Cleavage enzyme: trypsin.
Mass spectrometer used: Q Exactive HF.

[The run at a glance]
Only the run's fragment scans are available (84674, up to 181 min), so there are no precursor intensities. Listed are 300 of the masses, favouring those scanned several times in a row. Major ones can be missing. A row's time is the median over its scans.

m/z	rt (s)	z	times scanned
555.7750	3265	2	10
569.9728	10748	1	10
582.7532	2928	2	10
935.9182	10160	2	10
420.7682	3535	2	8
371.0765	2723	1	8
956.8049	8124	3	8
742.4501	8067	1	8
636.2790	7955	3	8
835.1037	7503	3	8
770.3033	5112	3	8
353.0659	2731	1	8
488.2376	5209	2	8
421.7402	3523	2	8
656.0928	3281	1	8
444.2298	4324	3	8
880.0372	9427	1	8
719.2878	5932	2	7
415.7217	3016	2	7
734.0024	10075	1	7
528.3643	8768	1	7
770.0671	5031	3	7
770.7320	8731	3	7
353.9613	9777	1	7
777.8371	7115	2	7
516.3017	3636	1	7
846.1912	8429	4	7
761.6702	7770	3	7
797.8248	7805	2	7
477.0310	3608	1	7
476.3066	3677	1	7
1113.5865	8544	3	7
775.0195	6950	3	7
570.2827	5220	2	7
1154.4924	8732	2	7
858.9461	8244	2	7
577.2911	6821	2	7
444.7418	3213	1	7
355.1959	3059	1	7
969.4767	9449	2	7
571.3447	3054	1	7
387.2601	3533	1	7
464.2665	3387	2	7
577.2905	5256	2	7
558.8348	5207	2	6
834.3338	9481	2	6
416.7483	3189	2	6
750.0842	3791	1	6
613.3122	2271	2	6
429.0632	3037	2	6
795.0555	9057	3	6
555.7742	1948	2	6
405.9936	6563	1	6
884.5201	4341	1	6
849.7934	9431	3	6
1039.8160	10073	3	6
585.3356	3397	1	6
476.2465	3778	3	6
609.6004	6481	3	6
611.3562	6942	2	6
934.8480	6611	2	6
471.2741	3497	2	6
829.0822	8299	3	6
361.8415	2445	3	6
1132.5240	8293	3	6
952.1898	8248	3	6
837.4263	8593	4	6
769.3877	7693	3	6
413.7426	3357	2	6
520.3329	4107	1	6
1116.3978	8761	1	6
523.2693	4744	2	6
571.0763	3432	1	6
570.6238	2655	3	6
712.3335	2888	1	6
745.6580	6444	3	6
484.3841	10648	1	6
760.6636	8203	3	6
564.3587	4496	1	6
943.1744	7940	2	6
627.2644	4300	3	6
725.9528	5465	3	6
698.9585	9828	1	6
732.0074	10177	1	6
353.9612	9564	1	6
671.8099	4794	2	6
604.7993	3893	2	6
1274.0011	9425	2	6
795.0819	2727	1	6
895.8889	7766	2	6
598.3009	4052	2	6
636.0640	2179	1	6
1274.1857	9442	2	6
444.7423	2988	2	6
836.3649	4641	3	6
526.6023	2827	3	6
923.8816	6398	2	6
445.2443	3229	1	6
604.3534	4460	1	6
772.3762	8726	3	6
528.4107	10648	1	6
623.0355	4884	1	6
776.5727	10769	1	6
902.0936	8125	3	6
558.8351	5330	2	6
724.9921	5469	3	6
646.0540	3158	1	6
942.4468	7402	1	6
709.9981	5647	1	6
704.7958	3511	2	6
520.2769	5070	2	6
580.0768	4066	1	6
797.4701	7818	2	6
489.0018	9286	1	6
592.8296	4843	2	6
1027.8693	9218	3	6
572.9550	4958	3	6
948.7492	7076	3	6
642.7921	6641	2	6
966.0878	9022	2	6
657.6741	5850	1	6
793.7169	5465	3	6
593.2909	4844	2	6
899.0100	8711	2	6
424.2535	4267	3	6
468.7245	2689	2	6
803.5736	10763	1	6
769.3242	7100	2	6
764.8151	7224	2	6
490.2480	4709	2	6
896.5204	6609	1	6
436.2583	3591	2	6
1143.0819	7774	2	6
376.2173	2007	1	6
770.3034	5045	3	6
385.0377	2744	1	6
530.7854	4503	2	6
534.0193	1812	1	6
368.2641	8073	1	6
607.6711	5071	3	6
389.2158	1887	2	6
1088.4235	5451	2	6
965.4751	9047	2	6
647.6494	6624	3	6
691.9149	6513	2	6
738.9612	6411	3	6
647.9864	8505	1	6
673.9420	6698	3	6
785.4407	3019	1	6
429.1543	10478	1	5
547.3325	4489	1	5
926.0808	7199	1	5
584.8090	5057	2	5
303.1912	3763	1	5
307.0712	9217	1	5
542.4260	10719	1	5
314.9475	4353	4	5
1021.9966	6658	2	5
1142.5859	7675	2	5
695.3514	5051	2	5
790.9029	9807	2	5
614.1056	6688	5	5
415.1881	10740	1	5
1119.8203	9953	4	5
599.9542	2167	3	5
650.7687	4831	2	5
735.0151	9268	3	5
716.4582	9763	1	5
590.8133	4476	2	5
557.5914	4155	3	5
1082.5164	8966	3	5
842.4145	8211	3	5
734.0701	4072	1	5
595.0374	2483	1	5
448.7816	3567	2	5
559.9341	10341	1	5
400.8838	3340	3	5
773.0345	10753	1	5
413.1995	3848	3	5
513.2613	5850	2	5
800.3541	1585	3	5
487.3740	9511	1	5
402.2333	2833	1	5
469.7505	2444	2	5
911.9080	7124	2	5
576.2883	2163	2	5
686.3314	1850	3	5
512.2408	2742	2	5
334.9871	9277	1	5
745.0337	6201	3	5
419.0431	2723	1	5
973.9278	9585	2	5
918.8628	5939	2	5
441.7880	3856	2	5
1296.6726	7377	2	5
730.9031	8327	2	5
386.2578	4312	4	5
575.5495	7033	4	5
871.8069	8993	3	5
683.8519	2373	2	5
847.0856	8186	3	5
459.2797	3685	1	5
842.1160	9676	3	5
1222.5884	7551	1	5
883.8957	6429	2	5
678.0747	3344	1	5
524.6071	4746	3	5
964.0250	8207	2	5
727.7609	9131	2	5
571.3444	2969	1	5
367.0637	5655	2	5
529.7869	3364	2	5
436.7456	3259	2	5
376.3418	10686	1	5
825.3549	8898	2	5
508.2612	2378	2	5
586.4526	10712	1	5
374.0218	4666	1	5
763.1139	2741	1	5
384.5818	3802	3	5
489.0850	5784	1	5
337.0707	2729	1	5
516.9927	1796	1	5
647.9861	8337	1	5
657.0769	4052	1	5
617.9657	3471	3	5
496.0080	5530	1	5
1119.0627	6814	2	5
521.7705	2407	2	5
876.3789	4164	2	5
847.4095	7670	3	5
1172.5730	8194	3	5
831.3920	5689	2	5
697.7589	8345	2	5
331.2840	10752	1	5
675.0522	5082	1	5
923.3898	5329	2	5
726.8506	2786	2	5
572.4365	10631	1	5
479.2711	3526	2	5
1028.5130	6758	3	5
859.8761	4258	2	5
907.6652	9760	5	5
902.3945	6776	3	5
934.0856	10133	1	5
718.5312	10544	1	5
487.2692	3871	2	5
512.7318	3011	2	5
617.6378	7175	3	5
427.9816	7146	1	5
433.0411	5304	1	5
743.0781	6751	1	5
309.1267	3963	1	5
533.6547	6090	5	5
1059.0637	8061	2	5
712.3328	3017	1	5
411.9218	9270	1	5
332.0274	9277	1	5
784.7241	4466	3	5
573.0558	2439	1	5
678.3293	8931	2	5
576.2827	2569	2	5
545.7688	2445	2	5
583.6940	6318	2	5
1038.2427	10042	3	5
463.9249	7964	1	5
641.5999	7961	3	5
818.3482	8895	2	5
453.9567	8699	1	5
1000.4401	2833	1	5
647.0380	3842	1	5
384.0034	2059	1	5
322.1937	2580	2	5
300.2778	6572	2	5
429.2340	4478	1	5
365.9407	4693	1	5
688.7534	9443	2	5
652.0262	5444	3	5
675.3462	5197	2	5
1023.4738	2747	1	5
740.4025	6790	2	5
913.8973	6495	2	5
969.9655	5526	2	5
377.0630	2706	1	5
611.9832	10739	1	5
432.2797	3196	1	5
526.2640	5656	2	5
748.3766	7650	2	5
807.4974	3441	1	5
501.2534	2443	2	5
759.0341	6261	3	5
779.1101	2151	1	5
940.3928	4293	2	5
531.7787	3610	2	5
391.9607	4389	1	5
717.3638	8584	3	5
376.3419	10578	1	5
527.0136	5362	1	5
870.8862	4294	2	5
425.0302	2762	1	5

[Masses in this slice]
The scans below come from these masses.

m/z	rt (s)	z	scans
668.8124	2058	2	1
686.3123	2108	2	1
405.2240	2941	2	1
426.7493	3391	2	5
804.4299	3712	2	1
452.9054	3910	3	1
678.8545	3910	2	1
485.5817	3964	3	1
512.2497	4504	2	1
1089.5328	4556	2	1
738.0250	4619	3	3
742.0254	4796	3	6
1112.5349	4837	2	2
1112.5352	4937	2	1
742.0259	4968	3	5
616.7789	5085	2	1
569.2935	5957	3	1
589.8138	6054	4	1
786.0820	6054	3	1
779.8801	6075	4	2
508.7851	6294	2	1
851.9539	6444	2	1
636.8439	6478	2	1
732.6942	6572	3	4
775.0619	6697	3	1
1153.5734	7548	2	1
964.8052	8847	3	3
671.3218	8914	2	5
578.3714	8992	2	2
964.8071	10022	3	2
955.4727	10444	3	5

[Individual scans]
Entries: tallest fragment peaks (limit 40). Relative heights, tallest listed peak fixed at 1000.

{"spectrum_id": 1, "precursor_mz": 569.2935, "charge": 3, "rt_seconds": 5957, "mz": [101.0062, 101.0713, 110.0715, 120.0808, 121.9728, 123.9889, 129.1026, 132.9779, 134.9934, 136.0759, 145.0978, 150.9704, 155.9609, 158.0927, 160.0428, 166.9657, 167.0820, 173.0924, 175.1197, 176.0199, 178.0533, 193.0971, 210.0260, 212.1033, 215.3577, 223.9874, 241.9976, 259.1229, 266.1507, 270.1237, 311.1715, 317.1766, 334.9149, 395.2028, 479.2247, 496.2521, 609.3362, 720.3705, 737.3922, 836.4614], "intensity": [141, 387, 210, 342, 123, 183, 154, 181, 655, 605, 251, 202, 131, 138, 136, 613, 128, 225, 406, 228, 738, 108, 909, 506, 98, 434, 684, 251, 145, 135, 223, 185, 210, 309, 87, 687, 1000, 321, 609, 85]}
Top candidate: TAQWTAPNVQLTGYR
Confidence: 99%
Peak assignments: 101.0713 = immonium Q | 136.0759 = immonium Y | 145.0978 = a(2)+ | 158.0927 = y(1)-NH3+ | 173.0924 = b(2)+ | 175.1197 = y(1)+ | 311.1715 = int PNV | 395.2028 = y(3)+ | 479.2247 = y(4)-NH3+ | 496.2521 = y(4)+ | 609.3362 = y(5)+ | 720.3705 = y(6)-NH3+ | 737.3922 = y(6)+ | 836.4614 = y(7)+

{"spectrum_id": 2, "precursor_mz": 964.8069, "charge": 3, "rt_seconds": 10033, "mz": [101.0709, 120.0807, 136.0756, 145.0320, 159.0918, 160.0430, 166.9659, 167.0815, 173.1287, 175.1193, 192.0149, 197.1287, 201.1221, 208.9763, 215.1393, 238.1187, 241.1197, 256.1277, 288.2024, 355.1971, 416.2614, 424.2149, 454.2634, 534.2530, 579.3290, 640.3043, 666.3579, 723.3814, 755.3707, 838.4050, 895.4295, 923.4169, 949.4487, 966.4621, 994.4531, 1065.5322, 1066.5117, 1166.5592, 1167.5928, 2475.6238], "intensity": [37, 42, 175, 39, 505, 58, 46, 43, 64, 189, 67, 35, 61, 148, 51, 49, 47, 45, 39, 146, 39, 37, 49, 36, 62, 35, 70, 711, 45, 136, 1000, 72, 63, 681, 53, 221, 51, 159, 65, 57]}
Top candidate: [Dimethyl]-VDWPSAVVEGGSSGSGLLTVAGDGSYQLR
Confidence: 40%
Peak assignments: 101.0709 = immonium Q | 136.0756 = immonium Y | 159.0918 = immonium W | 173.1287 = int TV-CO | 175.1193 = y(1)+ | 201.1221 = int TV | 215.1393 = a(2)+ | 238.1187 = int PSA-H2O | 256.1277 = int PSA | 288.2024 = y(2)+ | 355.1971 = int PSAV | 416.2614 = y(3)+ | 454.2634 = int PSAVV | 579.3290 = y(4)+ | 666.3579 = y(5)+ | 723.3814 = y(6)+ | 838.4050 = y(7)+ | 895.4295 = y(8)+ | 949.4487 = y(9)-NH3+ | 966.4621 = y(9)+ | 1065.5322 = y(10)+

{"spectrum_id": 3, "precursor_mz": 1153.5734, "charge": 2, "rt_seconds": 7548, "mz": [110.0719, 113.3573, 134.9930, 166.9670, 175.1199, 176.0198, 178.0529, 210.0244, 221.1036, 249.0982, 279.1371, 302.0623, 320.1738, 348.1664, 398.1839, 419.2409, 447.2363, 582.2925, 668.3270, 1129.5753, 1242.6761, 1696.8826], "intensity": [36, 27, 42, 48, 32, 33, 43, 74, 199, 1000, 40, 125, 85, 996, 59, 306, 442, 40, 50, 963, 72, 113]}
Top candidate: [Gln->pyro-Glu]-QHVVYGPWNLPQTGFSHLSR
Confidence: 90%
Peak assignments: 110.0719 = immonium H | 175.1199 = y(1)+ | 221.1036 = a(2)+ | 249.0982 = b(2)+ | 320.1738 = a(3)+ | 348.1664 = b(3)+ | 398.1839 = int PWN | 419.2409 = a(4)+ | 447.2363 = b(4)+ | 582.2925 = y(5)-NH3+ | 1129.5753 = y(10)+ | 1242.6761 = y(11)+ | 1696.8826 = y(15)+

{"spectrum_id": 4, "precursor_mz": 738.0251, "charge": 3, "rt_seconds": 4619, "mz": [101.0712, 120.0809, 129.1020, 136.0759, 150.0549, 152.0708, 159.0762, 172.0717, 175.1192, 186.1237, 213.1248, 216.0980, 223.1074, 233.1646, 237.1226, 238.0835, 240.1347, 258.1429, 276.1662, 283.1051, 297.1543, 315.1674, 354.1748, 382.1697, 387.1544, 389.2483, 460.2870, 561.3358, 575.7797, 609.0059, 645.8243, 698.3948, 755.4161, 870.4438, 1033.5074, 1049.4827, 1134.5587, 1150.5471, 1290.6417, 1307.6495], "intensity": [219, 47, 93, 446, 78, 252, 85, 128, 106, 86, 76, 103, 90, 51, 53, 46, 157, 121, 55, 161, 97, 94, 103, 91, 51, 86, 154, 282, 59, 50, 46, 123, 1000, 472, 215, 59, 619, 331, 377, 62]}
Top candidate: unknown

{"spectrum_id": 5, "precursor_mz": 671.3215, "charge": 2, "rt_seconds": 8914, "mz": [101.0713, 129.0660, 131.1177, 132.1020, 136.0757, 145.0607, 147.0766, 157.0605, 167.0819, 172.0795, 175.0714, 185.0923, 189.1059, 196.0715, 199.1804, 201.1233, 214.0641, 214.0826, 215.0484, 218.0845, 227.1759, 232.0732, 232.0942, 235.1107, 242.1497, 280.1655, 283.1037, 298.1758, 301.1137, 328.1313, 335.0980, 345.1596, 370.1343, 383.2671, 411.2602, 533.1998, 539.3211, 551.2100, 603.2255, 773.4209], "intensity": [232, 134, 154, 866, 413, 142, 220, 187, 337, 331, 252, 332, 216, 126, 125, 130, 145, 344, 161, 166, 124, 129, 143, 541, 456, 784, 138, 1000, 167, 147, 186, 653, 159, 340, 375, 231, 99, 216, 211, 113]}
Top candidate: SSGSSYPSLLQCL
Confidence: 85%
Peak assignments: 101.0713 = immonium Q | 132.1020 = y(1)+ | 136.0757 = immonium Y | 147.0766 = a(2)+ | 157.0605 = b(2)-H2O+ | 175.0714 = b(2)+ | 214.0826 = b(3)-H2O+ | 232.0942 = b(3)+ | 235.1107 = y(2)+ | 280.1655 = int PSL-H2O | 298.1758 = int PSL | 301.1137 = b(4)-H2O+ | 345.1596 = y(3)-H2O+ | 411.2602 = int PSLL | 539.3211 = int PSLLQ | 551.2100 = b(6)-H2O+ | 773.4209 = y(7)+

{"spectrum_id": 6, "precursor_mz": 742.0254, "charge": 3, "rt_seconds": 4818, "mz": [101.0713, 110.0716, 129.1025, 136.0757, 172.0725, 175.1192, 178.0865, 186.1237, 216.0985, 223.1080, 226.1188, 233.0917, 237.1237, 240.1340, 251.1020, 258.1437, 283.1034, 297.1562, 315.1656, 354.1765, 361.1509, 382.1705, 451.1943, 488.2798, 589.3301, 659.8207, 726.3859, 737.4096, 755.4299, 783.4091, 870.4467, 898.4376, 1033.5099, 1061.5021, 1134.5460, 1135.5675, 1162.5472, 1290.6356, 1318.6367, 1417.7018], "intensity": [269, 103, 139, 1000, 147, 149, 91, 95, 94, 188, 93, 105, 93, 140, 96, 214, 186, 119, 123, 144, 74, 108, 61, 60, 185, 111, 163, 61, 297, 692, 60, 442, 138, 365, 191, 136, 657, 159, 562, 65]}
Top candidate: YSQGNVSAVGVTYDGHTALT[Formyl]R
Confidence: 80%
Next best: YSQGNVSAVGVTYDGHT[Formyl]ALTR [5%]
Positional isomers that this scan does not fully resolve.
Peak assignments for the leading candidate: 101.0713 = immonium Q | 110.0716 = immonium H | 136.0757 = immonium Y | 172.0725 = int GN | 175.1192 = y(1)+ | 216.0985 = int SQ | 223.1080 = a(2)+ | 233.0917 = b(2)-H2O+ | 240.1340 = int VSA-H2O | 251.1020 = b(2)+ | 258.1437 = int VSA | 315.1656 = int SAVG | 361.1509 = b(3)-H2O+ | 488.2798 = y(4)+ | 589.3301 = y(5)+ | 659.8207 = y(12)++ | 726.3859 = y(6)+ | 783.4091 = y(7)+ | 898.4376 = y(8)+ | 1061.5021 = y(9)+ | 1162.5472 = y(10)+ | 1318.6367 = y(12)+ | 1417.7018 = y(13)+

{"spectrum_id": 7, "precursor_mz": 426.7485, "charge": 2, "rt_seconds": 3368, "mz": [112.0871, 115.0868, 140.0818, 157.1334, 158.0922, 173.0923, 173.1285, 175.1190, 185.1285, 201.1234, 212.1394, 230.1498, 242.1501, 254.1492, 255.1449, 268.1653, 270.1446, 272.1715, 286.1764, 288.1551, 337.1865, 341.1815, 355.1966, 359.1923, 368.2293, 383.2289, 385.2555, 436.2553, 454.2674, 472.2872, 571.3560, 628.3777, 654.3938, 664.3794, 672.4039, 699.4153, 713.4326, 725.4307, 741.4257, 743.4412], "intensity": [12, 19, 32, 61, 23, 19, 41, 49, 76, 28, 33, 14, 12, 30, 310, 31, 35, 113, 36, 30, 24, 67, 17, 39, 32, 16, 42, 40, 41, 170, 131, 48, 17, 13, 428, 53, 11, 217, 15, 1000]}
Top candidate: LAGPELPR
Confidence: 98%
Peak assignments: 112.0871 = immonium R-NH3 | 157.1334 = a(2)+ | 158.0922 = y(1)-NH3+ | 175.1190 = y(1)+ | 185.1285 = b(2)+ | 242.1501 = b(3)+ | 255.1449 = y(2)-NH3+ | 272.1715 = y(2)+ | 368.2293 = y(3)-NH3+ | 385.2555 = y(3)+

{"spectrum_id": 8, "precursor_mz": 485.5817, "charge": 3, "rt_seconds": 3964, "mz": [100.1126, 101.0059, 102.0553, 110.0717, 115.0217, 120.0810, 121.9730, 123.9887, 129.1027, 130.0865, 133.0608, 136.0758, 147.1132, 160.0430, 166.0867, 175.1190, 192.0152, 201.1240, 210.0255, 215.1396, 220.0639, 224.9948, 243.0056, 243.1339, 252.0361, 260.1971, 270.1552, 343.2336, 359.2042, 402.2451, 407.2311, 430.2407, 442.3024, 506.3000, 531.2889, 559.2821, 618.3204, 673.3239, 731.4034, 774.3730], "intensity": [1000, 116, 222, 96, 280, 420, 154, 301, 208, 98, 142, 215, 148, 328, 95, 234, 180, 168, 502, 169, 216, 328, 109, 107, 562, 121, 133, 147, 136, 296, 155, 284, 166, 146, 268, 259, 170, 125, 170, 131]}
Top candidate: RTTAENEFVM[Oxidation]LK
Confidence: 99%
Peak assignments: 102.0553 = immonium E | 120.0810 = immonium F | 129.1027 = y(1)-H2O+ | 130.0865 = y(1)-NH3+ | 147.1132 = y(1)+ | 260.1971 = y(2)+ | 343.2336 = y(3)-CH4SO+ | 359.2042 = b(3)+ | 402.2451 = a(4)+ | 407.2311 = y(3)+ | 430.2407 = b(4)+ | 442.3024 = y(4)-CH4SO+ | 506.3000 = y(4)+ | 531.2889 = a(5)+ | 559.2821 = b(5)+ | 673.3239 = b(6)+

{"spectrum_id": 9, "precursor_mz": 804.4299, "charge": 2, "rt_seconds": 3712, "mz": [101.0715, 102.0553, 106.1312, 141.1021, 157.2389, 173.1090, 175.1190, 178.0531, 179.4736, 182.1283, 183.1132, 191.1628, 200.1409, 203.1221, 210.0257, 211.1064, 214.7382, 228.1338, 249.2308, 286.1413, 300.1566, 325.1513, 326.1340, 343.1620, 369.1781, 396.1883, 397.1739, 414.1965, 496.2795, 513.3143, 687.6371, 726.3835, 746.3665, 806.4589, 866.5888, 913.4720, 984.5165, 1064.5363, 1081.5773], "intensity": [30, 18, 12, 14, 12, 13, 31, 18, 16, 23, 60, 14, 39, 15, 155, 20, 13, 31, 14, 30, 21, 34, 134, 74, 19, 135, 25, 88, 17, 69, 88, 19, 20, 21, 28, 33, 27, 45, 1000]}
Top candidate: QVDAIPANGQTPIQR
Confidence: 99%
Peak assignments: 101.0715 = a(1)+ | 175.1190 = y(1)+ | 200.1409 = a(2)+ | 211.1064 = b(2)-NH3+ | 228.1338 = b(2)+ | 286.1413 = int VDA | 300.1566 = int DAI | 325.1513 = b(3)-H2O+ | 326.1340 = b(3)-NH3+ | 343.1620 = b(3)+ | 396.1883 = b(4)-H2O+ | 397.1739 = b(4)-NH3+ | 414.1965 = b(4)+ | 496.2795 = y(4)-NH3+ | 513.3143 = y(4)+ | 913.4720 = y(8)+ | 984.5165 = y(9)+ | 1064.5363 = y(10)-NH3+ | 1081.5773 = y(10)+

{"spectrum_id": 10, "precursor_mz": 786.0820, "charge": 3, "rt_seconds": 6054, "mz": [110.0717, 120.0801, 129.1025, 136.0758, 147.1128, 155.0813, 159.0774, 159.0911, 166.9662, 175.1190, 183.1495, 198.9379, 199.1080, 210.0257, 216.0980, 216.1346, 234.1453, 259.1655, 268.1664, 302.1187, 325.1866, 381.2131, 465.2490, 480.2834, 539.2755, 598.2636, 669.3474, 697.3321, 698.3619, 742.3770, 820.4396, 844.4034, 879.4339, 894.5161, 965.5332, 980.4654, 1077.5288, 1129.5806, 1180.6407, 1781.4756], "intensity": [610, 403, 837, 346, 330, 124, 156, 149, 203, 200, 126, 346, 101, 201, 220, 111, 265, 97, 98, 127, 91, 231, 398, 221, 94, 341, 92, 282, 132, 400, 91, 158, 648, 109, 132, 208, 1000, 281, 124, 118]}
Top candidate: ASGPGLKPTGVSAGVPTHFDVFSK
Confidence: 99%
Peak assignments: 110.0717 = immonium H | 120.0801 = immonium F | 129.1025 = y(1)-H2O+ | 147.1128 = y(1)+ | 155.0813 = int GP | 159.0774 = b(2)+ | 199.1080 = int PT | 216.0980 = b(3)+ | 216.1346 = y(2)-H2O+ | 234.1453 = y(2)+ | 268.1664 = int PGL | 325.1866 = int GPGL | 381.2131 = y(3)+ | 465.2490 = b(6)-H2O+ | 480.2834 = y(4)+ | 539.2755 = y(9)++ | 598.2636 = int PTHFD | 697.3321 = int PTHFDV | 742.3770 = y(6)+ | 879.4339 = y(7)+ | 965.5332 = b(11)+ | 980.4654 = y(8)+ | 1077.5288 = y(9)+ | 1180.6407 = b(14)+

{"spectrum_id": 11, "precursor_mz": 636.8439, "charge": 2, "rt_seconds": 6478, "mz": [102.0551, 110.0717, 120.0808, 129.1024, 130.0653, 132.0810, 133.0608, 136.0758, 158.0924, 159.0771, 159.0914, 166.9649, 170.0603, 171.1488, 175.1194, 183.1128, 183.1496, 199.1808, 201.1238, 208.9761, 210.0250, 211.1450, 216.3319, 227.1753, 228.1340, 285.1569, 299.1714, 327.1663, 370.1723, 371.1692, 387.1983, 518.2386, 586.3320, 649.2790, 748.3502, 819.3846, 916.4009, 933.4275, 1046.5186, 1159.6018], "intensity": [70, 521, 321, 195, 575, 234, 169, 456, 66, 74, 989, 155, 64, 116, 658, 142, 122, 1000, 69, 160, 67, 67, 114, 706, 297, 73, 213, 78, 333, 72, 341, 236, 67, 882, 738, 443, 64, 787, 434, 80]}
Top candidate: ILLNAVMMPDR
Confidence: 99%
Peak assignments: 158.0924 = y(1)-NH3+ | 175.1194 = y(1)+ | 199.1808 = a(2)+ | 227.1753 = b(2)+ | 228.1340 = int LN | 285.1569 = int NAV | 299.1714 = int LNA | 370.1723 = y(3)-NH3+ | 387.1983 = y(3)+ | 518.2386 = y(4)+ | 649.2790 = y(5)+ | 748.3502 = y(6)+ | 819.3846 = y(7)+ | 916.4009 = y(8)-NH3+ | 933.4275 = y(8)+ | 1046.5186 = y(9)+ | 1159.6018 = y(10)+

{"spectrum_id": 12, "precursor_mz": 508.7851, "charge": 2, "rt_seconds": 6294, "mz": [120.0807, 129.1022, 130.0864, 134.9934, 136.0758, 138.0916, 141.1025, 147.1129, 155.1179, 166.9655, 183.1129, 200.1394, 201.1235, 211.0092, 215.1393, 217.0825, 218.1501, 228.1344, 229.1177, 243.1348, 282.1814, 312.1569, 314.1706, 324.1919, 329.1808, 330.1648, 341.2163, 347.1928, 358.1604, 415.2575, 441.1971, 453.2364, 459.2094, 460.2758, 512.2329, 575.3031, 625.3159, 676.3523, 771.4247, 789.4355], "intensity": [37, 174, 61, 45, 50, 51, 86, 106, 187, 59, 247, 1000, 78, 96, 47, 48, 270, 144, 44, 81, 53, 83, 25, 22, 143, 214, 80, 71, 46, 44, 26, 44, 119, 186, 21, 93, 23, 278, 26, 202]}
Top candidate: NLLTDLEAK
Confidence: 99%
Peak assignments: 129.1022 = y(1)-H2O+ | 130.0864 = y(1)-NH3+ | 147.1129 = y(1)+ | 200.1394 = a(2)+ | 201.1235 = y(2)-NH3+ | 215.1393 = int LT | 217.0825 = int TD | 218.1501 = y(2)+ | 228.1344 = b(2)+ | 229.1177 = int DL | 243.1348 = int LE | 314.1706 = int LEA | 324.1919 = b(3)-NH3+ | 329.1808 = y(3)-H2O+ | 330.1648 = y(3)-NH3+ | 341.2163 = b(3)+ | 347.1928 = y(3)+ | 358.1604 = int DLE | 459.2094 = int TDLE | 460.2758 = y(4)+ | 575.3031 = y(5)+ | 676.3523 = y(6)+ | 771.4247 = y(7)-H2O+ | 789.4355 = y(7)+

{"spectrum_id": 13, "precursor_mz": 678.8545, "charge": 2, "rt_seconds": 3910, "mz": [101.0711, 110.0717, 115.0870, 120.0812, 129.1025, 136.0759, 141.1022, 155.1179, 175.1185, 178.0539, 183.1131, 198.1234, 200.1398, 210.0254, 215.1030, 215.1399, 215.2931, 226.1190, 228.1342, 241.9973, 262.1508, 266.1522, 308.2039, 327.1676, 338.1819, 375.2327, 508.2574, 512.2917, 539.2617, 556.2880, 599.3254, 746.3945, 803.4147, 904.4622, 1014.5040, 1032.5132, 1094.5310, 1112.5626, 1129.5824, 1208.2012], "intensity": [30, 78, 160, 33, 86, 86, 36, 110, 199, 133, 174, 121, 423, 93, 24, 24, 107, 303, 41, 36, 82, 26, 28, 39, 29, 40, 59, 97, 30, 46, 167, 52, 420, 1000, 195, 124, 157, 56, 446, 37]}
Top candidate: NLPQTGFSHLSR
Confidence: 99%
Peak assignments: 101.0711 = immonium Q | 110.0717 = immonium H | 120.0812 = immonium F | 175.1185 = y(1)+ | 198.1234 = int PQ-CO | 200.1398 = a(2)+ | 226.1190 = int PQ | 228.1342 = b(2)+ | 262.1508 = y(2)+ | 327.1676 = int PQT | 338.1819 = int SHL | 375.2327 = y(3)+ | 512.2917 = y(4)+ | 556.2880 = y(10)-H2O++ | 599.3254 = y(5)+ | 746.3945 = y(6)+ | 803.4147 = y(7)+ | 904.4622 = y(8)+ | 1014.5040 = y(9)-H2O+ | 1032.5132 = y(9)+ | 1129.5824 = y(10)+

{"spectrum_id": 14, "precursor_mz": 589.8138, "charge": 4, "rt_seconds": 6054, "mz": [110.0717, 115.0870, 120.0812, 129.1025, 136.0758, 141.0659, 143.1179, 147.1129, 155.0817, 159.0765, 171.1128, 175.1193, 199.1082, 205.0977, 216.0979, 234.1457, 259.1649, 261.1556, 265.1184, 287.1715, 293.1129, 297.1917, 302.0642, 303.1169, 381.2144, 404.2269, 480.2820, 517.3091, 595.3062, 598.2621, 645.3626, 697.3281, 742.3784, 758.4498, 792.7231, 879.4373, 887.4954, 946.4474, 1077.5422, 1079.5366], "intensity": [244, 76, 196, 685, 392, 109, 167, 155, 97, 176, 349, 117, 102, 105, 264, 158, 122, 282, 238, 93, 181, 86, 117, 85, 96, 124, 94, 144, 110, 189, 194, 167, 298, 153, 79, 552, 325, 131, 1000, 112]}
The same neutral mass as scan 10, at another charge and at about the same time. The peaks in common include that scan's b(3)+, y(1)+, y(2)+, y(3)+, y(4)+, y(6)+, y(7)+ and y(9)+.
Top candidate: ASGPGLKPTGVSAGVPTHFDVFSK
Confidence: 90%
Peak assignments: 110.0717 = immonium H | 120.0812 = immonium F | 129.1025 = y(1)-H2O+ | 141.0659 = b(2)-H2O+ | 143.1179 = int GL-CO | 147.1129 = y(1)+ | 155.0817 = int GP | 159.0765 = b(2)+ | 171.1128 = int GL | 199.1082 = int PT | 216.0979 = b(3)+ | 234.1457 = y(2)+ | 381.2144 = y(3)+ | 480.2820 = y(4)+ | 595.3062 = y(5)+ | 598.2621 = int PTHFD | 697.3281 = int PTHFDV | 742.3784 = y(6)+ | 879.4373 = y(7)+ | 1077.5422 = y(9)+

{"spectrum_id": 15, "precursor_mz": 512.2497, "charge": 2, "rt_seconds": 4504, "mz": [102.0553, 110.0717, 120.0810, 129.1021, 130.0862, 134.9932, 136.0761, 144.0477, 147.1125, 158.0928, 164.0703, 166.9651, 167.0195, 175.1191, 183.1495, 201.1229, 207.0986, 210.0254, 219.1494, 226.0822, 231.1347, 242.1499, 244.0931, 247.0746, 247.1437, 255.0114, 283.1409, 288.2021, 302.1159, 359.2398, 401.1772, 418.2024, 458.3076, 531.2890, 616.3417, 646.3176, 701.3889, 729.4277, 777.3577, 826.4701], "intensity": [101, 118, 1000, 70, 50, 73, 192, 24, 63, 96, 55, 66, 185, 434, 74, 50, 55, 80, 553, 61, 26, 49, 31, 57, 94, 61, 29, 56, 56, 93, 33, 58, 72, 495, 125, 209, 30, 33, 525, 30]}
Top candidate: FVMDIQDR
Confidence: 90%
Peak assignments: 120.0810 = immonium F | 158.0928 = y(1)-NH3+ | 175.1191 = y(1)+ | 219.1494 = a(2)+ | 242.1499 = int IQ | 244.0931 = int QD | 247.0746 = int MD | 247.1437 = b(2)+ | 401.1772 = y(3)-NH3+ | 418.2024 = y(3)+ | 531.2890 = y(4)+ | 646.3176 = y(5)+ | 777.3577 = y(6)+

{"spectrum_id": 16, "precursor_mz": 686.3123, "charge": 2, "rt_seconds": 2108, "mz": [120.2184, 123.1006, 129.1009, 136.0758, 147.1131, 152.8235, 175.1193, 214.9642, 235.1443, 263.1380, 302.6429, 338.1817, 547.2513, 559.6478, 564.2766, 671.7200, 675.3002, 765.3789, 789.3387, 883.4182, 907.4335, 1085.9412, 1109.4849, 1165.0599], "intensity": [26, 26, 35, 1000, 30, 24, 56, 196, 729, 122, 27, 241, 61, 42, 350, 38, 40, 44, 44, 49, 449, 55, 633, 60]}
Top candidate: YVSDTNQPEYR
Confidence: 99%
Peak assignments: 136.0758 = immonium Y | 175.1193 = y(1)+ | 235.1443 = a(2)+ | 263.1380 = b(2)+ | 338.1817 = y(2)+ | 547.2513 = y(4)-NH3+ | 564.2766 = y(4)+ | 907.4335 = y(7)+ | 1109.4849 = y(9)+

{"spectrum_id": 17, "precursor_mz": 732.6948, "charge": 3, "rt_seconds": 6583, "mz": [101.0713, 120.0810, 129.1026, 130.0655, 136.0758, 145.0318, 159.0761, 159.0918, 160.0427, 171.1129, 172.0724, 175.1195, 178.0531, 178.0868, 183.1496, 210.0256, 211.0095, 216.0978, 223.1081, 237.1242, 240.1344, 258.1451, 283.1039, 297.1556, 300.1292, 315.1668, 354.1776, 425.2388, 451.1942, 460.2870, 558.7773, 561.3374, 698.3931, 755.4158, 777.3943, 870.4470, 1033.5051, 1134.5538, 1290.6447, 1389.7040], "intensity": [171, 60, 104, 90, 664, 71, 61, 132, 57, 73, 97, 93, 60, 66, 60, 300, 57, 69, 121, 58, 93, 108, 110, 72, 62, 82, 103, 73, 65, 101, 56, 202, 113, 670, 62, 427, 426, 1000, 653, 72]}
Top candidate: YSQGNVSAVGVTYDGHTALTR
Confidence: 99%
Peak assignments: 101.0713 = immonium Q | 136.0758 = immonium Y | 159.0761 = int SA | 171.1129 = int AV | 172.0724 = int GN | 175.1195 = y(1)+ | 216.0978 = int SQ | 223.1081 = a(2)+ | 240.1344 = int VSA-H2O | 258.1451 = int VSA | 300.1292 = int QGN | 315.1668 = int SAVG | 460.2870 = y(4)+ | 558.7773 = y(10)-H2O++ | 561.3374 = y(5)+ | 698.3931 = y(6)+ | 755.4158 = y(7)+ | 870.4470 = y(8)+ | 1033.5051 = y(9)+ | 1134.5538 = y(10)+ | 1290.6447 = y(12)+ | 1389.7040 = y(13)+

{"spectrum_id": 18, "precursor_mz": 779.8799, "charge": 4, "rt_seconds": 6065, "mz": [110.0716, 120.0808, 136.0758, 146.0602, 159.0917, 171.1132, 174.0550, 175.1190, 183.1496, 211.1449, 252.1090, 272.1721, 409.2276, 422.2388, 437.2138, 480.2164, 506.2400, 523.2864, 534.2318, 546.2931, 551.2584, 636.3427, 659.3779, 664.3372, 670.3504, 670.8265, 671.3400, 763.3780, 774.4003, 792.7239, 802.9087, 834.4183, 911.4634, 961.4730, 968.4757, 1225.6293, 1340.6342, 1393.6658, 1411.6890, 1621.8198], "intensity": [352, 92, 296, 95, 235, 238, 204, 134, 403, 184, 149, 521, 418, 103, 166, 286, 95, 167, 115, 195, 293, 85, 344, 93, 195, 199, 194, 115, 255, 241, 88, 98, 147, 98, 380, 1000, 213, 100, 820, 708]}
Top candidate: not identified

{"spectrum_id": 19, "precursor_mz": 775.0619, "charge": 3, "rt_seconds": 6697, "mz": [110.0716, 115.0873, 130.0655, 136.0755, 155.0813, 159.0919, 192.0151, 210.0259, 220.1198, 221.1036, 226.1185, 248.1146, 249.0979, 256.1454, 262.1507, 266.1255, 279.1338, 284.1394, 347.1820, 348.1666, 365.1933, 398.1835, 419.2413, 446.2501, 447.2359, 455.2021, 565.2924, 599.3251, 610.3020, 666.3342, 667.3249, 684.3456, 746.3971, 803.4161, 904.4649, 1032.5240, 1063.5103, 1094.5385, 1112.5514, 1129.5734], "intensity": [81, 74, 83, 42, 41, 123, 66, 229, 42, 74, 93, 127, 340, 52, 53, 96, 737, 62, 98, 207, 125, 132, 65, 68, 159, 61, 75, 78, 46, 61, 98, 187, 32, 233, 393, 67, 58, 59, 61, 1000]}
Relative to scan 3, this peptide measures about 17.03 Da heavier. Recurring here: scan 3's y(10)+. Moved by the same mass: that scan's b(2)+ to 266.1255, b(3)+ to 365.1933.
Top candidate: QHVVYGPWNLPQTGFSHLSR
Confidence: 99%
Peak assignments: 110.0716 = immonium H | 136.0755 = immonium Y | 155.0813 = int GP | 159.0919 = immonium W | 226.1185 = int PQ | 248.1146 = b(2)-H2O+ | 249.0979 = b(2)-NH3+ | 256.1454 = int PW-CO | 262.1507 = y(2)+ | 266.1255 = b(2)+ | 284.1394 = int PW | 347.1820 = b(3)-H2O+ | 348.1666 = b(3)-NH3+ | 365.1933 = b(3)+ | 398.1835 = int PWN | 446.2501 = b(4)-H2O+ | 447.2359 = b(4)-NH3+ | 455.2021 = int GPWN | 565.2924 = y(10)++ | 599.3251 = y(5)+ | 610.3020 = b(5)-NH3+ | 666.3342 = b(6)-H2O+ | 667.3249 = b(6)-NH3+ | 684.3456 = b(6)+ | 746.3971 = y(6)+ | 803.4161 = y(7)+ | 904.4649 = y(8)+ | 1032.5240 = y(9)+ | 1063.5103 = b(9)-H2O+ | 1112.5514 = y(10)-NH3+ | 1129.5734 = y(10)+

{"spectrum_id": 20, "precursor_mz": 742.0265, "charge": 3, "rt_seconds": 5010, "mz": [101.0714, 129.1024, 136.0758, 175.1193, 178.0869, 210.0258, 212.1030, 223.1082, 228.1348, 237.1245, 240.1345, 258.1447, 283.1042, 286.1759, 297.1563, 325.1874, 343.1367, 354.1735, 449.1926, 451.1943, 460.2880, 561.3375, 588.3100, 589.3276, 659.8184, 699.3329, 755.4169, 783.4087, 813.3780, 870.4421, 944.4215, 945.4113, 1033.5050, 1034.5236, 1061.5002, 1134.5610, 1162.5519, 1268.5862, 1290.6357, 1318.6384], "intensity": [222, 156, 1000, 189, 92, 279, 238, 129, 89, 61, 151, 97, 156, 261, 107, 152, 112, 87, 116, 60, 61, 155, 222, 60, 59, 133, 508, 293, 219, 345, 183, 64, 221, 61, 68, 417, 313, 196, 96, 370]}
Top candidate: YSQGNVSAVGVT[Formyl]YDGHTALTR
Confidence: 35%
Peak assignments: 101.0714 = immonium Q | 136.0758 = immonium Y | 175.1193 = y(1)+ | 223.1082 = a(2)+ | 228.1348 = int AVG | 240.1345 = int VSA-H2O | 258.1447 = int VSA | 286.1759 = int TAL | 460.2880 = y(4)+ | 561.3375 = y(5)+ | 659.8184 = y(12)++ | 755.4169 = y(7)+ | 870.4421 = y(8)+ | 1033.5050 = y(9)+ | 1162.5519 = y(10)+ | 1318.6384 = y(12)+

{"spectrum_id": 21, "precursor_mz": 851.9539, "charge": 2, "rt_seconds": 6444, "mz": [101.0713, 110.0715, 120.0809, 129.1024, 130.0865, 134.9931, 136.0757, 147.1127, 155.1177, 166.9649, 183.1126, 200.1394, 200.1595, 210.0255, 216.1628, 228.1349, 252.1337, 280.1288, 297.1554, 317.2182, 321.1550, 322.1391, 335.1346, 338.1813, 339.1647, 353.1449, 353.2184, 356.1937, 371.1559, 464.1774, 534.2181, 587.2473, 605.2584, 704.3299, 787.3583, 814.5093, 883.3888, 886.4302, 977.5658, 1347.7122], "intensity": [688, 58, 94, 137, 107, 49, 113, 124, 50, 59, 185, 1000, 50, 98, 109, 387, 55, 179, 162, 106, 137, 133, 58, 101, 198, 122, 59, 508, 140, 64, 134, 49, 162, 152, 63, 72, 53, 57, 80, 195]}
Top candidate: NLQPGSEYAVS[Formyl]LVAVK
Confidence: 35%
Peak assignments: 101.0713 = immonium Q | 129.1024 = y(1)-H2O+ | 130.0865 = y(1)-NH3+ | 136.0757 = immonium Y | 147.1127 = y(1)+ | 200.1394 = a(2)+ | 228.1349 = b(2)+ | 317.2182 = y(3)+ | 338.1813 = b(3)-H2O+ | 339.1647 = b(3)-NH3+ | 356.1937 = b(3)+ | 371.1559 = int PGSE | 534.2181 = int PGSEY | 605.2584 = int PGSEYA | 814.5093 = y(8)+ | 977.5658 = y(9)+ | 1347.7122 = y(13)+

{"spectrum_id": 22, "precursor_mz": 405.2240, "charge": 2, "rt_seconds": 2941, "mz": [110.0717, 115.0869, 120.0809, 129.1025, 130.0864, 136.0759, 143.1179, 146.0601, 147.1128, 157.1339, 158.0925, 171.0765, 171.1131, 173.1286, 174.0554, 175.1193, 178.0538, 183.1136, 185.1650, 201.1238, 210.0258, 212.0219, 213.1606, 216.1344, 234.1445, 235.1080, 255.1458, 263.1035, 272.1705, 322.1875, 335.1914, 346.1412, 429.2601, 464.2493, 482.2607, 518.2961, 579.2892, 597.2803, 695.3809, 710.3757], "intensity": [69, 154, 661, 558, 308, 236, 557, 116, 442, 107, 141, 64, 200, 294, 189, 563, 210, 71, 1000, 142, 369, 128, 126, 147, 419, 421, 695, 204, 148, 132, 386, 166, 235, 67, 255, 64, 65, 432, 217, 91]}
Top candidate: VLDFTSK
Confidence: 99%
Peak assignments: 120.0809 = immonium F | 129.1025 = y(1)-H2O+ | 130.0864 = y(1)-NH3+ | 147.1128 = y(1)+ | 185.1650 = a(2)+ | 213.1606 = b(2)+ | 216.1344 = y(2)-H2O+ | 234.1445 = y(2)+ | 335.1914 = y(3)+ | 464.2493 = y(4)-H2O+ | 482.2607 = y(4)+ | 597.2803 = y(5)+ | 710.3757 = y(6)+

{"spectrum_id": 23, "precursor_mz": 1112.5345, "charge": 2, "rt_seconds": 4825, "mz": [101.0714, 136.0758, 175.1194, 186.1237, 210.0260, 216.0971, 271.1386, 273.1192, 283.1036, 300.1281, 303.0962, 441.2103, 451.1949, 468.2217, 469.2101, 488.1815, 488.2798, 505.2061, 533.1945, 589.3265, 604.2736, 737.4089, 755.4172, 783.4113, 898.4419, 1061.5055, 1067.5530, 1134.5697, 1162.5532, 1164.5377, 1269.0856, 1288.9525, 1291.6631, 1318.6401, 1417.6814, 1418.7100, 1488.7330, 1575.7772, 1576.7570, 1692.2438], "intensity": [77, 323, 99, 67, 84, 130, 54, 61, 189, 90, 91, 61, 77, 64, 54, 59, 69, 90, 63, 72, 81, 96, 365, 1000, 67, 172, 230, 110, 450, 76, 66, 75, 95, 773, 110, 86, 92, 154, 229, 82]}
Relative to scan 17, the neutral mass is about 27.99 Da heavier. Recurring here: scan 17's y(1)+. Shifted by that mass: that scan's y(4)+ to 488.2798, y(5)+ to 589.3265, y(7)+ to 783.4113, y(8)+ to 898.4419, y(9)+ to 1061.5055.
Top candidate: YSQGNVSAVGVTYDGHTALT[Formyl]R
Confidence: 80%
Next best: YSQGNVSAVGVTYDGHT[Formyl]ALTR [10%]
Positional isomers that this scan does not fully resolve.
Peak assignments for the leading candidate: 101.0714 = immonium Q | 136.0758 = immonium Y | 175.1194 = y(1)+ | 216.0971 = int SQ | 271.1386 = int GNV | 273.1192 = int SQG | 300.1281 = int QGN | 488.2798 = y(4)+ | 533.1945 = b(5)-NH3+ | 589.3265 = y(5)+ | 783.4113 = y(7)+ | 898.4419 = y(8)+ | 1061.5055 = y(9)+ | 1162.5532 = y(10)+ | 1318.6401 = y(12)+ | 1417.6814 = y(13)+ | 1488.7330 = y(14)+ | 1575.7772 = y(15)+

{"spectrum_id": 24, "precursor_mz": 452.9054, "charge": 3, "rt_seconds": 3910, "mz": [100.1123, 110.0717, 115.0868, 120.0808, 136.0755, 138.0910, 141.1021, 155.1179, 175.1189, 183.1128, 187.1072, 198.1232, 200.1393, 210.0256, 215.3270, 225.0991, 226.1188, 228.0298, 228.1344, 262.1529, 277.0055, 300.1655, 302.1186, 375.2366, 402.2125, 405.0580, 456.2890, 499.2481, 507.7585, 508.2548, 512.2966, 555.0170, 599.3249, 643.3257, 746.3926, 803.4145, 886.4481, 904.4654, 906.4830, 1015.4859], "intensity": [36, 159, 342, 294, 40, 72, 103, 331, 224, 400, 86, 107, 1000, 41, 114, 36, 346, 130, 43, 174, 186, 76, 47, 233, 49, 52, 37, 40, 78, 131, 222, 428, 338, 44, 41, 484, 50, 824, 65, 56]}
The same neutral mass as scan 13, in a different charge state and at about the same time. Recurring here: scan 13's y(1)+, y(2)+, y(3)+, y(4)+, y(5)+, y(6)+, y(7)+ and y(8)+.
Top candidate: NLPQTGFSHLSR
Confidence: 99%
Peak assignments: 110.0717 = immonium H | 120.0808 = immonium F | 175.1189 = y(1)+ | 198.1232 = int PQ-CO | 200.1393 = a(2)+ | 225.0991 = int SH | 226.1188 = int PQ | 228.1344 = b(2)+ | 262.1529 = y(2)+ | 300.1655 = y(5)++ | 375.2366 = y(3)+ | 402.2125 = y(7)++ | 507.7585 = y(9)-H2O++ | 508.2548 = y(9)-NH3++ | 512.2966 = y(4)+ | 599.3249 = y(5)+ | 746.3926 = y(6)+ | 803.4145 = y(7)+ | 886.4481 = y(8)-H2O+ | 904.4654 = y(8)+ | 1015.4859 = y(9)-NH3+

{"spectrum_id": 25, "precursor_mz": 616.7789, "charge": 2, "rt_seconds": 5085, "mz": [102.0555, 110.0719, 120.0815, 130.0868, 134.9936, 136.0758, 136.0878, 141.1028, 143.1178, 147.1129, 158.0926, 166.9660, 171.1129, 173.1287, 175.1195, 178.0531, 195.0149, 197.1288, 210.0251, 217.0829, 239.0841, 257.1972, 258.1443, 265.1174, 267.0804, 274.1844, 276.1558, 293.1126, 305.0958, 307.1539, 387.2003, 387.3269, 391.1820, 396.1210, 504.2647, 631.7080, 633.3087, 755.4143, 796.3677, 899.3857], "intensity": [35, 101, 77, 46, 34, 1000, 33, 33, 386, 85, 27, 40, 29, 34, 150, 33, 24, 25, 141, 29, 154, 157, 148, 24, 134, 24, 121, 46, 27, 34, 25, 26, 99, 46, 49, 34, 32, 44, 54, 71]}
Top candidate: GLYCYELDEK
Confidence: 90%
Peak assignments: 102.0555 = immonium E | 130.0868 = y(1)-NH3+ | 136.0758 = immonium Y | 143.1178 = a(2)+ | 147.1129 = y(1)+ | 171.1129 = b(2)+ | 239.0841 = int YC-CO | 258.1443 = y(2)-H2O+ | 265.1174 = int YE-CO | 267.0804 = int YC | 276.1558 = y(2)+ | 293.1126 = int YE | 391.1820 = y(3)+ | 396.1210 = int CYE | 504.2647 = y(4)+ | 633.3087 = y(5)+ | 796.3677 = y(6)+ | 899.3857 = y(7)+

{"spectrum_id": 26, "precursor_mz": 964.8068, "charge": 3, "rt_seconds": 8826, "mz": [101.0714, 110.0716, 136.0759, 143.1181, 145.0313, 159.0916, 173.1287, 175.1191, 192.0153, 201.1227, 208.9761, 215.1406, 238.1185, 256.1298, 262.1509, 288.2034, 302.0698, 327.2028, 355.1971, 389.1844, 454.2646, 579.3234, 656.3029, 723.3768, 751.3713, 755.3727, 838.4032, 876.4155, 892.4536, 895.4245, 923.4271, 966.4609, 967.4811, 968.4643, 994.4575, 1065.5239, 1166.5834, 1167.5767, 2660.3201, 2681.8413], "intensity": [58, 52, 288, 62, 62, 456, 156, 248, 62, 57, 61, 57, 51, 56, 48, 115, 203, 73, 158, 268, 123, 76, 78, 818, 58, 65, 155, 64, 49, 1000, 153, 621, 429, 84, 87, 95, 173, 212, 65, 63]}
Top candidate: [Dimethyl]-VDWPSAVVEGGSSGSGLLTVAGDGSYQLR
Confidence: 40%
Peak assignments: 101.0714 = immonium Q | 136.0759 = immonium Y | 159.0916 = immonium W | 173.1287 = int TV-CO | 175.1191 = y(1)+ | 201.1227 = int TV | 215.1406 = a(2)+ | 238.1185 = int PSA-H2O | 256.1298 = int PSA | 288.2034 = y(2)+ | 355.1971 = int PSAV | 454.2646 = int PSAVV | 579.3234 = y(4)+ | 723.3768 = y(6)+ | 838.4032 = y(7)+ | 895.4245 = y(8)+ | 966.4609 = y(9)+ | 1065.5239 = y(10)+ | 1166.5834 = y(11)+ | 1167.5767 = y(11)+ iso1

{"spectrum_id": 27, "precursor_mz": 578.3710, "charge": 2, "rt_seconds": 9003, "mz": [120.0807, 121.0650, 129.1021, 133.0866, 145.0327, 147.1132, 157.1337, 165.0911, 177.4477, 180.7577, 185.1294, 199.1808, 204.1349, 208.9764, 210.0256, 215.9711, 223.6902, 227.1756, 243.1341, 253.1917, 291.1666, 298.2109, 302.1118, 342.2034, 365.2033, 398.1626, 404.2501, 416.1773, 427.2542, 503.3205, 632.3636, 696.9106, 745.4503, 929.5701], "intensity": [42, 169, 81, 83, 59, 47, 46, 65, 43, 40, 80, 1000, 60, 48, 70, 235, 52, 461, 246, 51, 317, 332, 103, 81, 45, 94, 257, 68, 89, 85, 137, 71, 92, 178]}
Top candidate: LIALIEVLSGK
Confidence: 99%
Peak assignments: 129.1021 = y(1)-H2O+ | 147.1132 = y(1)+ | 157.1337 = int IA-CO | 185.1294 = int IA | 199.1808 = a(2)+ | 204.1349 = y(2)+ | 227.1756 = b(2)+ | 243.1341 = int IE | 291.1666 = y(3)+ | 298.2109 = b(3)+ | 342.2034 = int IEV | 404.2501 = y(4)+ | 427.2542 = int ALIE | 503.3205 = y(5)+ | 632.3636 = y(6)+ | 745.4503 = y(7)+ | 929.5701 = y(9)+

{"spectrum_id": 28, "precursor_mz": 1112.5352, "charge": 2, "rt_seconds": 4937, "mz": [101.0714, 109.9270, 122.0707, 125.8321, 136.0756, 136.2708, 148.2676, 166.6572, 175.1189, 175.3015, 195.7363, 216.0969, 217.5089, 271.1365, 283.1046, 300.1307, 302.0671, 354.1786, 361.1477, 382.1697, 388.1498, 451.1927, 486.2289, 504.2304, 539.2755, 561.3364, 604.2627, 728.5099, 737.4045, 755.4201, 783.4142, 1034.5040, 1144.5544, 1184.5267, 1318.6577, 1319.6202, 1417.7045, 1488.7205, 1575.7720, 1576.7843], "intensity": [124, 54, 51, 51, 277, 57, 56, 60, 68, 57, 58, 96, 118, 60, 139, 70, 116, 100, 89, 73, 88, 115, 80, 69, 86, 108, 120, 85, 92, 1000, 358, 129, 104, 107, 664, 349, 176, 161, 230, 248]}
Top candidate: YSQGNVSAVGVT[Formyl]YDGHTALTR
Confidence: 35%
Peak assignments: 101.0714 = immonium Q | 136.0756 = immonium Y | 175.1189 = y(1)+ | 216.0969 = int SQ | 300.1307 = int QGN | 361.1477 = b(3)-H2O+ | 561.3364 = y(5)+ | 737.4045 = y(7)-H2O+ | 755.4201 = y(7)+ | 1144.5544 = y(10)-H2O+ | 1318.6577 = y(12)+ | 1417.7045 = y(13)+ | 1488.7205 = y(14)+ | 1575.7720 = y(15)+ | 1576.7843 = y(15)+ iso1

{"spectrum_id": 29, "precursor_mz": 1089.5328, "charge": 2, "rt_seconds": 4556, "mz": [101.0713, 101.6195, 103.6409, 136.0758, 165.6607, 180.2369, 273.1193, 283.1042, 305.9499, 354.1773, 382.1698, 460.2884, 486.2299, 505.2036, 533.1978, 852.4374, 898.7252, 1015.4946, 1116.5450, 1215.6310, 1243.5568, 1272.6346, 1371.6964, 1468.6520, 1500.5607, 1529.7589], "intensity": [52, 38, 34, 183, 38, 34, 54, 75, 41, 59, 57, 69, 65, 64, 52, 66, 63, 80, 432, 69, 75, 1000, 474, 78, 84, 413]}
Top candidate: YSQGNVSAVGVTYD[Dehydrated]GHTALTR
Confidence: 25%
Next best: YSQGNVSAVGVTYDGHT[Dehydrated]ALTR [10%]
Positional isomers that this scan does not fully resolve.
Peak assignments for the leading candidate: 101.0713 = immonium Q | 136.0758 = immonium Y | 273.1193 = int SQG | 460.2884 = y(4)+ | 533.1978 = b(5)-NH3+ | 852.4374 = y(8)+ | 1015.4946 = y(9)+ | 1116.5450 = y(10)+ | 1215.6310 = y(11)+ | 1272.6346 = y(12)+ | 1371.6964 = y(13)+ | 1529.7589 = y(15)+

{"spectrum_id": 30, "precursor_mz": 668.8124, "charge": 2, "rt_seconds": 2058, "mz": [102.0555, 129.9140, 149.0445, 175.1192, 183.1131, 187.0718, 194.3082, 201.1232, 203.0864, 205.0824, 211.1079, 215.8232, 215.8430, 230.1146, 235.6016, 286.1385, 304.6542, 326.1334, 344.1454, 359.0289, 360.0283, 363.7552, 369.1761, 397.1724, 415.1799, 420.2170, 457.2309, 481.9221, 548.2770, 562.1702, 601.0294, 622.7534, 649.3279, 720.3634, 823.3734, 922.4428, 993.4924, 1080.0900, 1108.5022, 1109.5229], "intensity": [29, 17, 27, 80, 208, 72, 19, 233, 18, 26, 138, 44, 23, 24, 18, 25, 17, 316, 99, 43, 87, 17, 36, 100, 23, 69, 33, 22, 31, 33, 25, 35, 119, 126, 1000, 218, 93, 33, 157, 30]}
Top candidate: EVDAVCATQSGTR
Confidence: 90%
Peak assignments: 102.0555 = a(1)+ | 175.1192 = y(1)+ | 187.0718 = int DA | 201.1232 = a(2)+ | 203.0864 = int VC | 211.1079 = b(2)-H2O+ | 230.1146 = int TQ | 286.1385 = int VDA | 326.1334 = b(3)-H2O+ | 344.1454 = b(3)+ | 397.1724 = b(4)-H2O+ | 415.1799 = b(4)+ | 420.2170 = y(4)+ | 548.2770 = y(5)+ | 649.3279 = y(6)+ | 720.3634 = y(7)+ | 823.3734 = y(8)+ | 922.4428 = y(9)+ | 1108.5022 = y(11)+

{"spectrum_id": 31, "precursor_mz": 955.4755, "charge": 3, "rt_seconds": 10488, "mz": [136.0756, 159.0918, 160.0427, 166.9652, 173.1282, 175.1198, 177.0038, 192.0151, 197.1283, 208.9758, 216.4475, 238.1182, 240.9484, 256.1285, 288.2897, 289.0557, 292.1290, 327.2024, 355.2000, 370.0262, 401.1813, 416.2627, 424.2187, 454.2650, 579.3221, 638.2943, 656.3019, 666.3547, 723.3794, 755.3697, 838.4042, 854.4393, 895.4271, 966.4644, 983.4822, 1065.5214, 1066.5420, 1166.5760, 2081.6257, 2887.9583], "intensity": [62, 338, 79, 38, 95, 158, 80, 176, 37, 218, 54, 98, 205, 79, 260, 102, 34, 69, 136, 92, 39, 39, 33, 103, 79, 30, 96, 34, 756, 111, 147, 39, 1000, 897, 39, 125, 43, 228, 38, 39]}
Top candidate: VDWPSAVVEGGSSGSGLLTVAGDGSYQLR
Confidence: 99%
Peak assignments: 136.0756 = immonium Y | 159.0918 = immonium W | 175.1198 = y(1)+ | 238.1182 = int PSA-H2O | 256.1285 = int PSA | 292.1290 = int YQ | 355.2000 = int PSAV | 401.1813 = b(3)+ | 416.2627 = y(3)+ | 454.2650 = int PSAVV | 579.3221 = y(4)+ | 638.2943 = b(6)-H2O+ | 656.3019 = b(6)+ | 666.3547 = y(5)+ | 723.3794 = y(6)+ | 755.3697 = b(7)+ | 838.4042 = y(7)+ | 854.4393 = b(8)+ | 895.4271 = y(8)+ | 966.4644 = y(9)+ | 983.4822 = b(9)+ | 1065.5214 = y(10)+ | 1166.5760 = y(11)+

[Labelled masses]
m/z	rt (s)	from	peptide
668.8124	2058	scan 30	EVDAVCATQSGTR
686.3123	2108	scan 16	YVSDTNQPEYR
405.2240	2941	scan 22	VLDFTSK
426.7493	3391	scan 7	LAGPELPR
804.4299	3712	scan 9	QVDAIPANGQTPIQR
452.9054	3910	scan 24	NLPQTGFSHLSR
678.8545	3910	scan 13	NLPQTGFSHLSR
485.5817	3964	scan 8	RTTAENEFVM[Oxidation]LK
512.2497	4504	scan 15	FVMDIQDR
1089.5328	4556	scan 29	YSQGNVSAVGVTYD[Dehydrated]GHTALTR (only a guess)
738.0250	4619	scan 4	unlabelled
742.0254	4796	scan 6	YSQGNVSAVGVTYDGHTALT[Formyl]R (site uncertain)
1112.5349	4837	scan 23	YSQGNVSAVGVTYDGHTALT[Formyl]R (site uncertain)
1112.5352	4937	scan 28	YSQGNVSAVGVT[Formyl]YDGHTALTR (only a guess)
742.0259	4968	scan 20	YSQGNVSAVGVT[Formyl]YDGHTALTR (only a guess)
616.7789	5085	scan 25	GLYCYELDEK
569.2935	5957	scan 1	TAQWTAPNVQLTGYR
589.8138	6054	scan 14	ASGPGLKPTGVSAGVPTHFDVFSK
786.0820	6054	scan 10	ASGPGLKPTGVSAGVPTHFDVFSK
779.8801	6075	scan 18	unlabelled
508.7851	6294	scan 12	NLLTDLEAK
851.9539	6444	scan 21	NLQPGSEYAVS[Formyl]LVAVK (only a guess)
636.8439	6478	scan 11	ILLNAVMMPDR
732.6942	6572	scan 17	YSQGNVSAVGVTYDGHTALTR
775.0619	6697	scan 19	QHVVYGPWNLPQTGFSHLSR
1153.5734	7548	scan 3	[Gln->pyro-Glu]-QHVVYGPWNLPQTGFSHLSR
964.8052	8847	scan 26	[Dimethyl]-VDWPSAVVEGGSSGSGLLTVAGDGSYQLR (only a guess)
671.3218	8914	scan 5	SSGSSYPSLLQCL
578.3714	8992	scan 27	LIALIEVLSGK
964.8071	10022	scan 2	[Dimethyl]-VDWPSAVVEGGSSGSGLLTVAGDGSYQLR (only a guess)
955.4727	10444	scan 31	VDWPSAVVEGGSSGSGLLTVAGDGSYQLR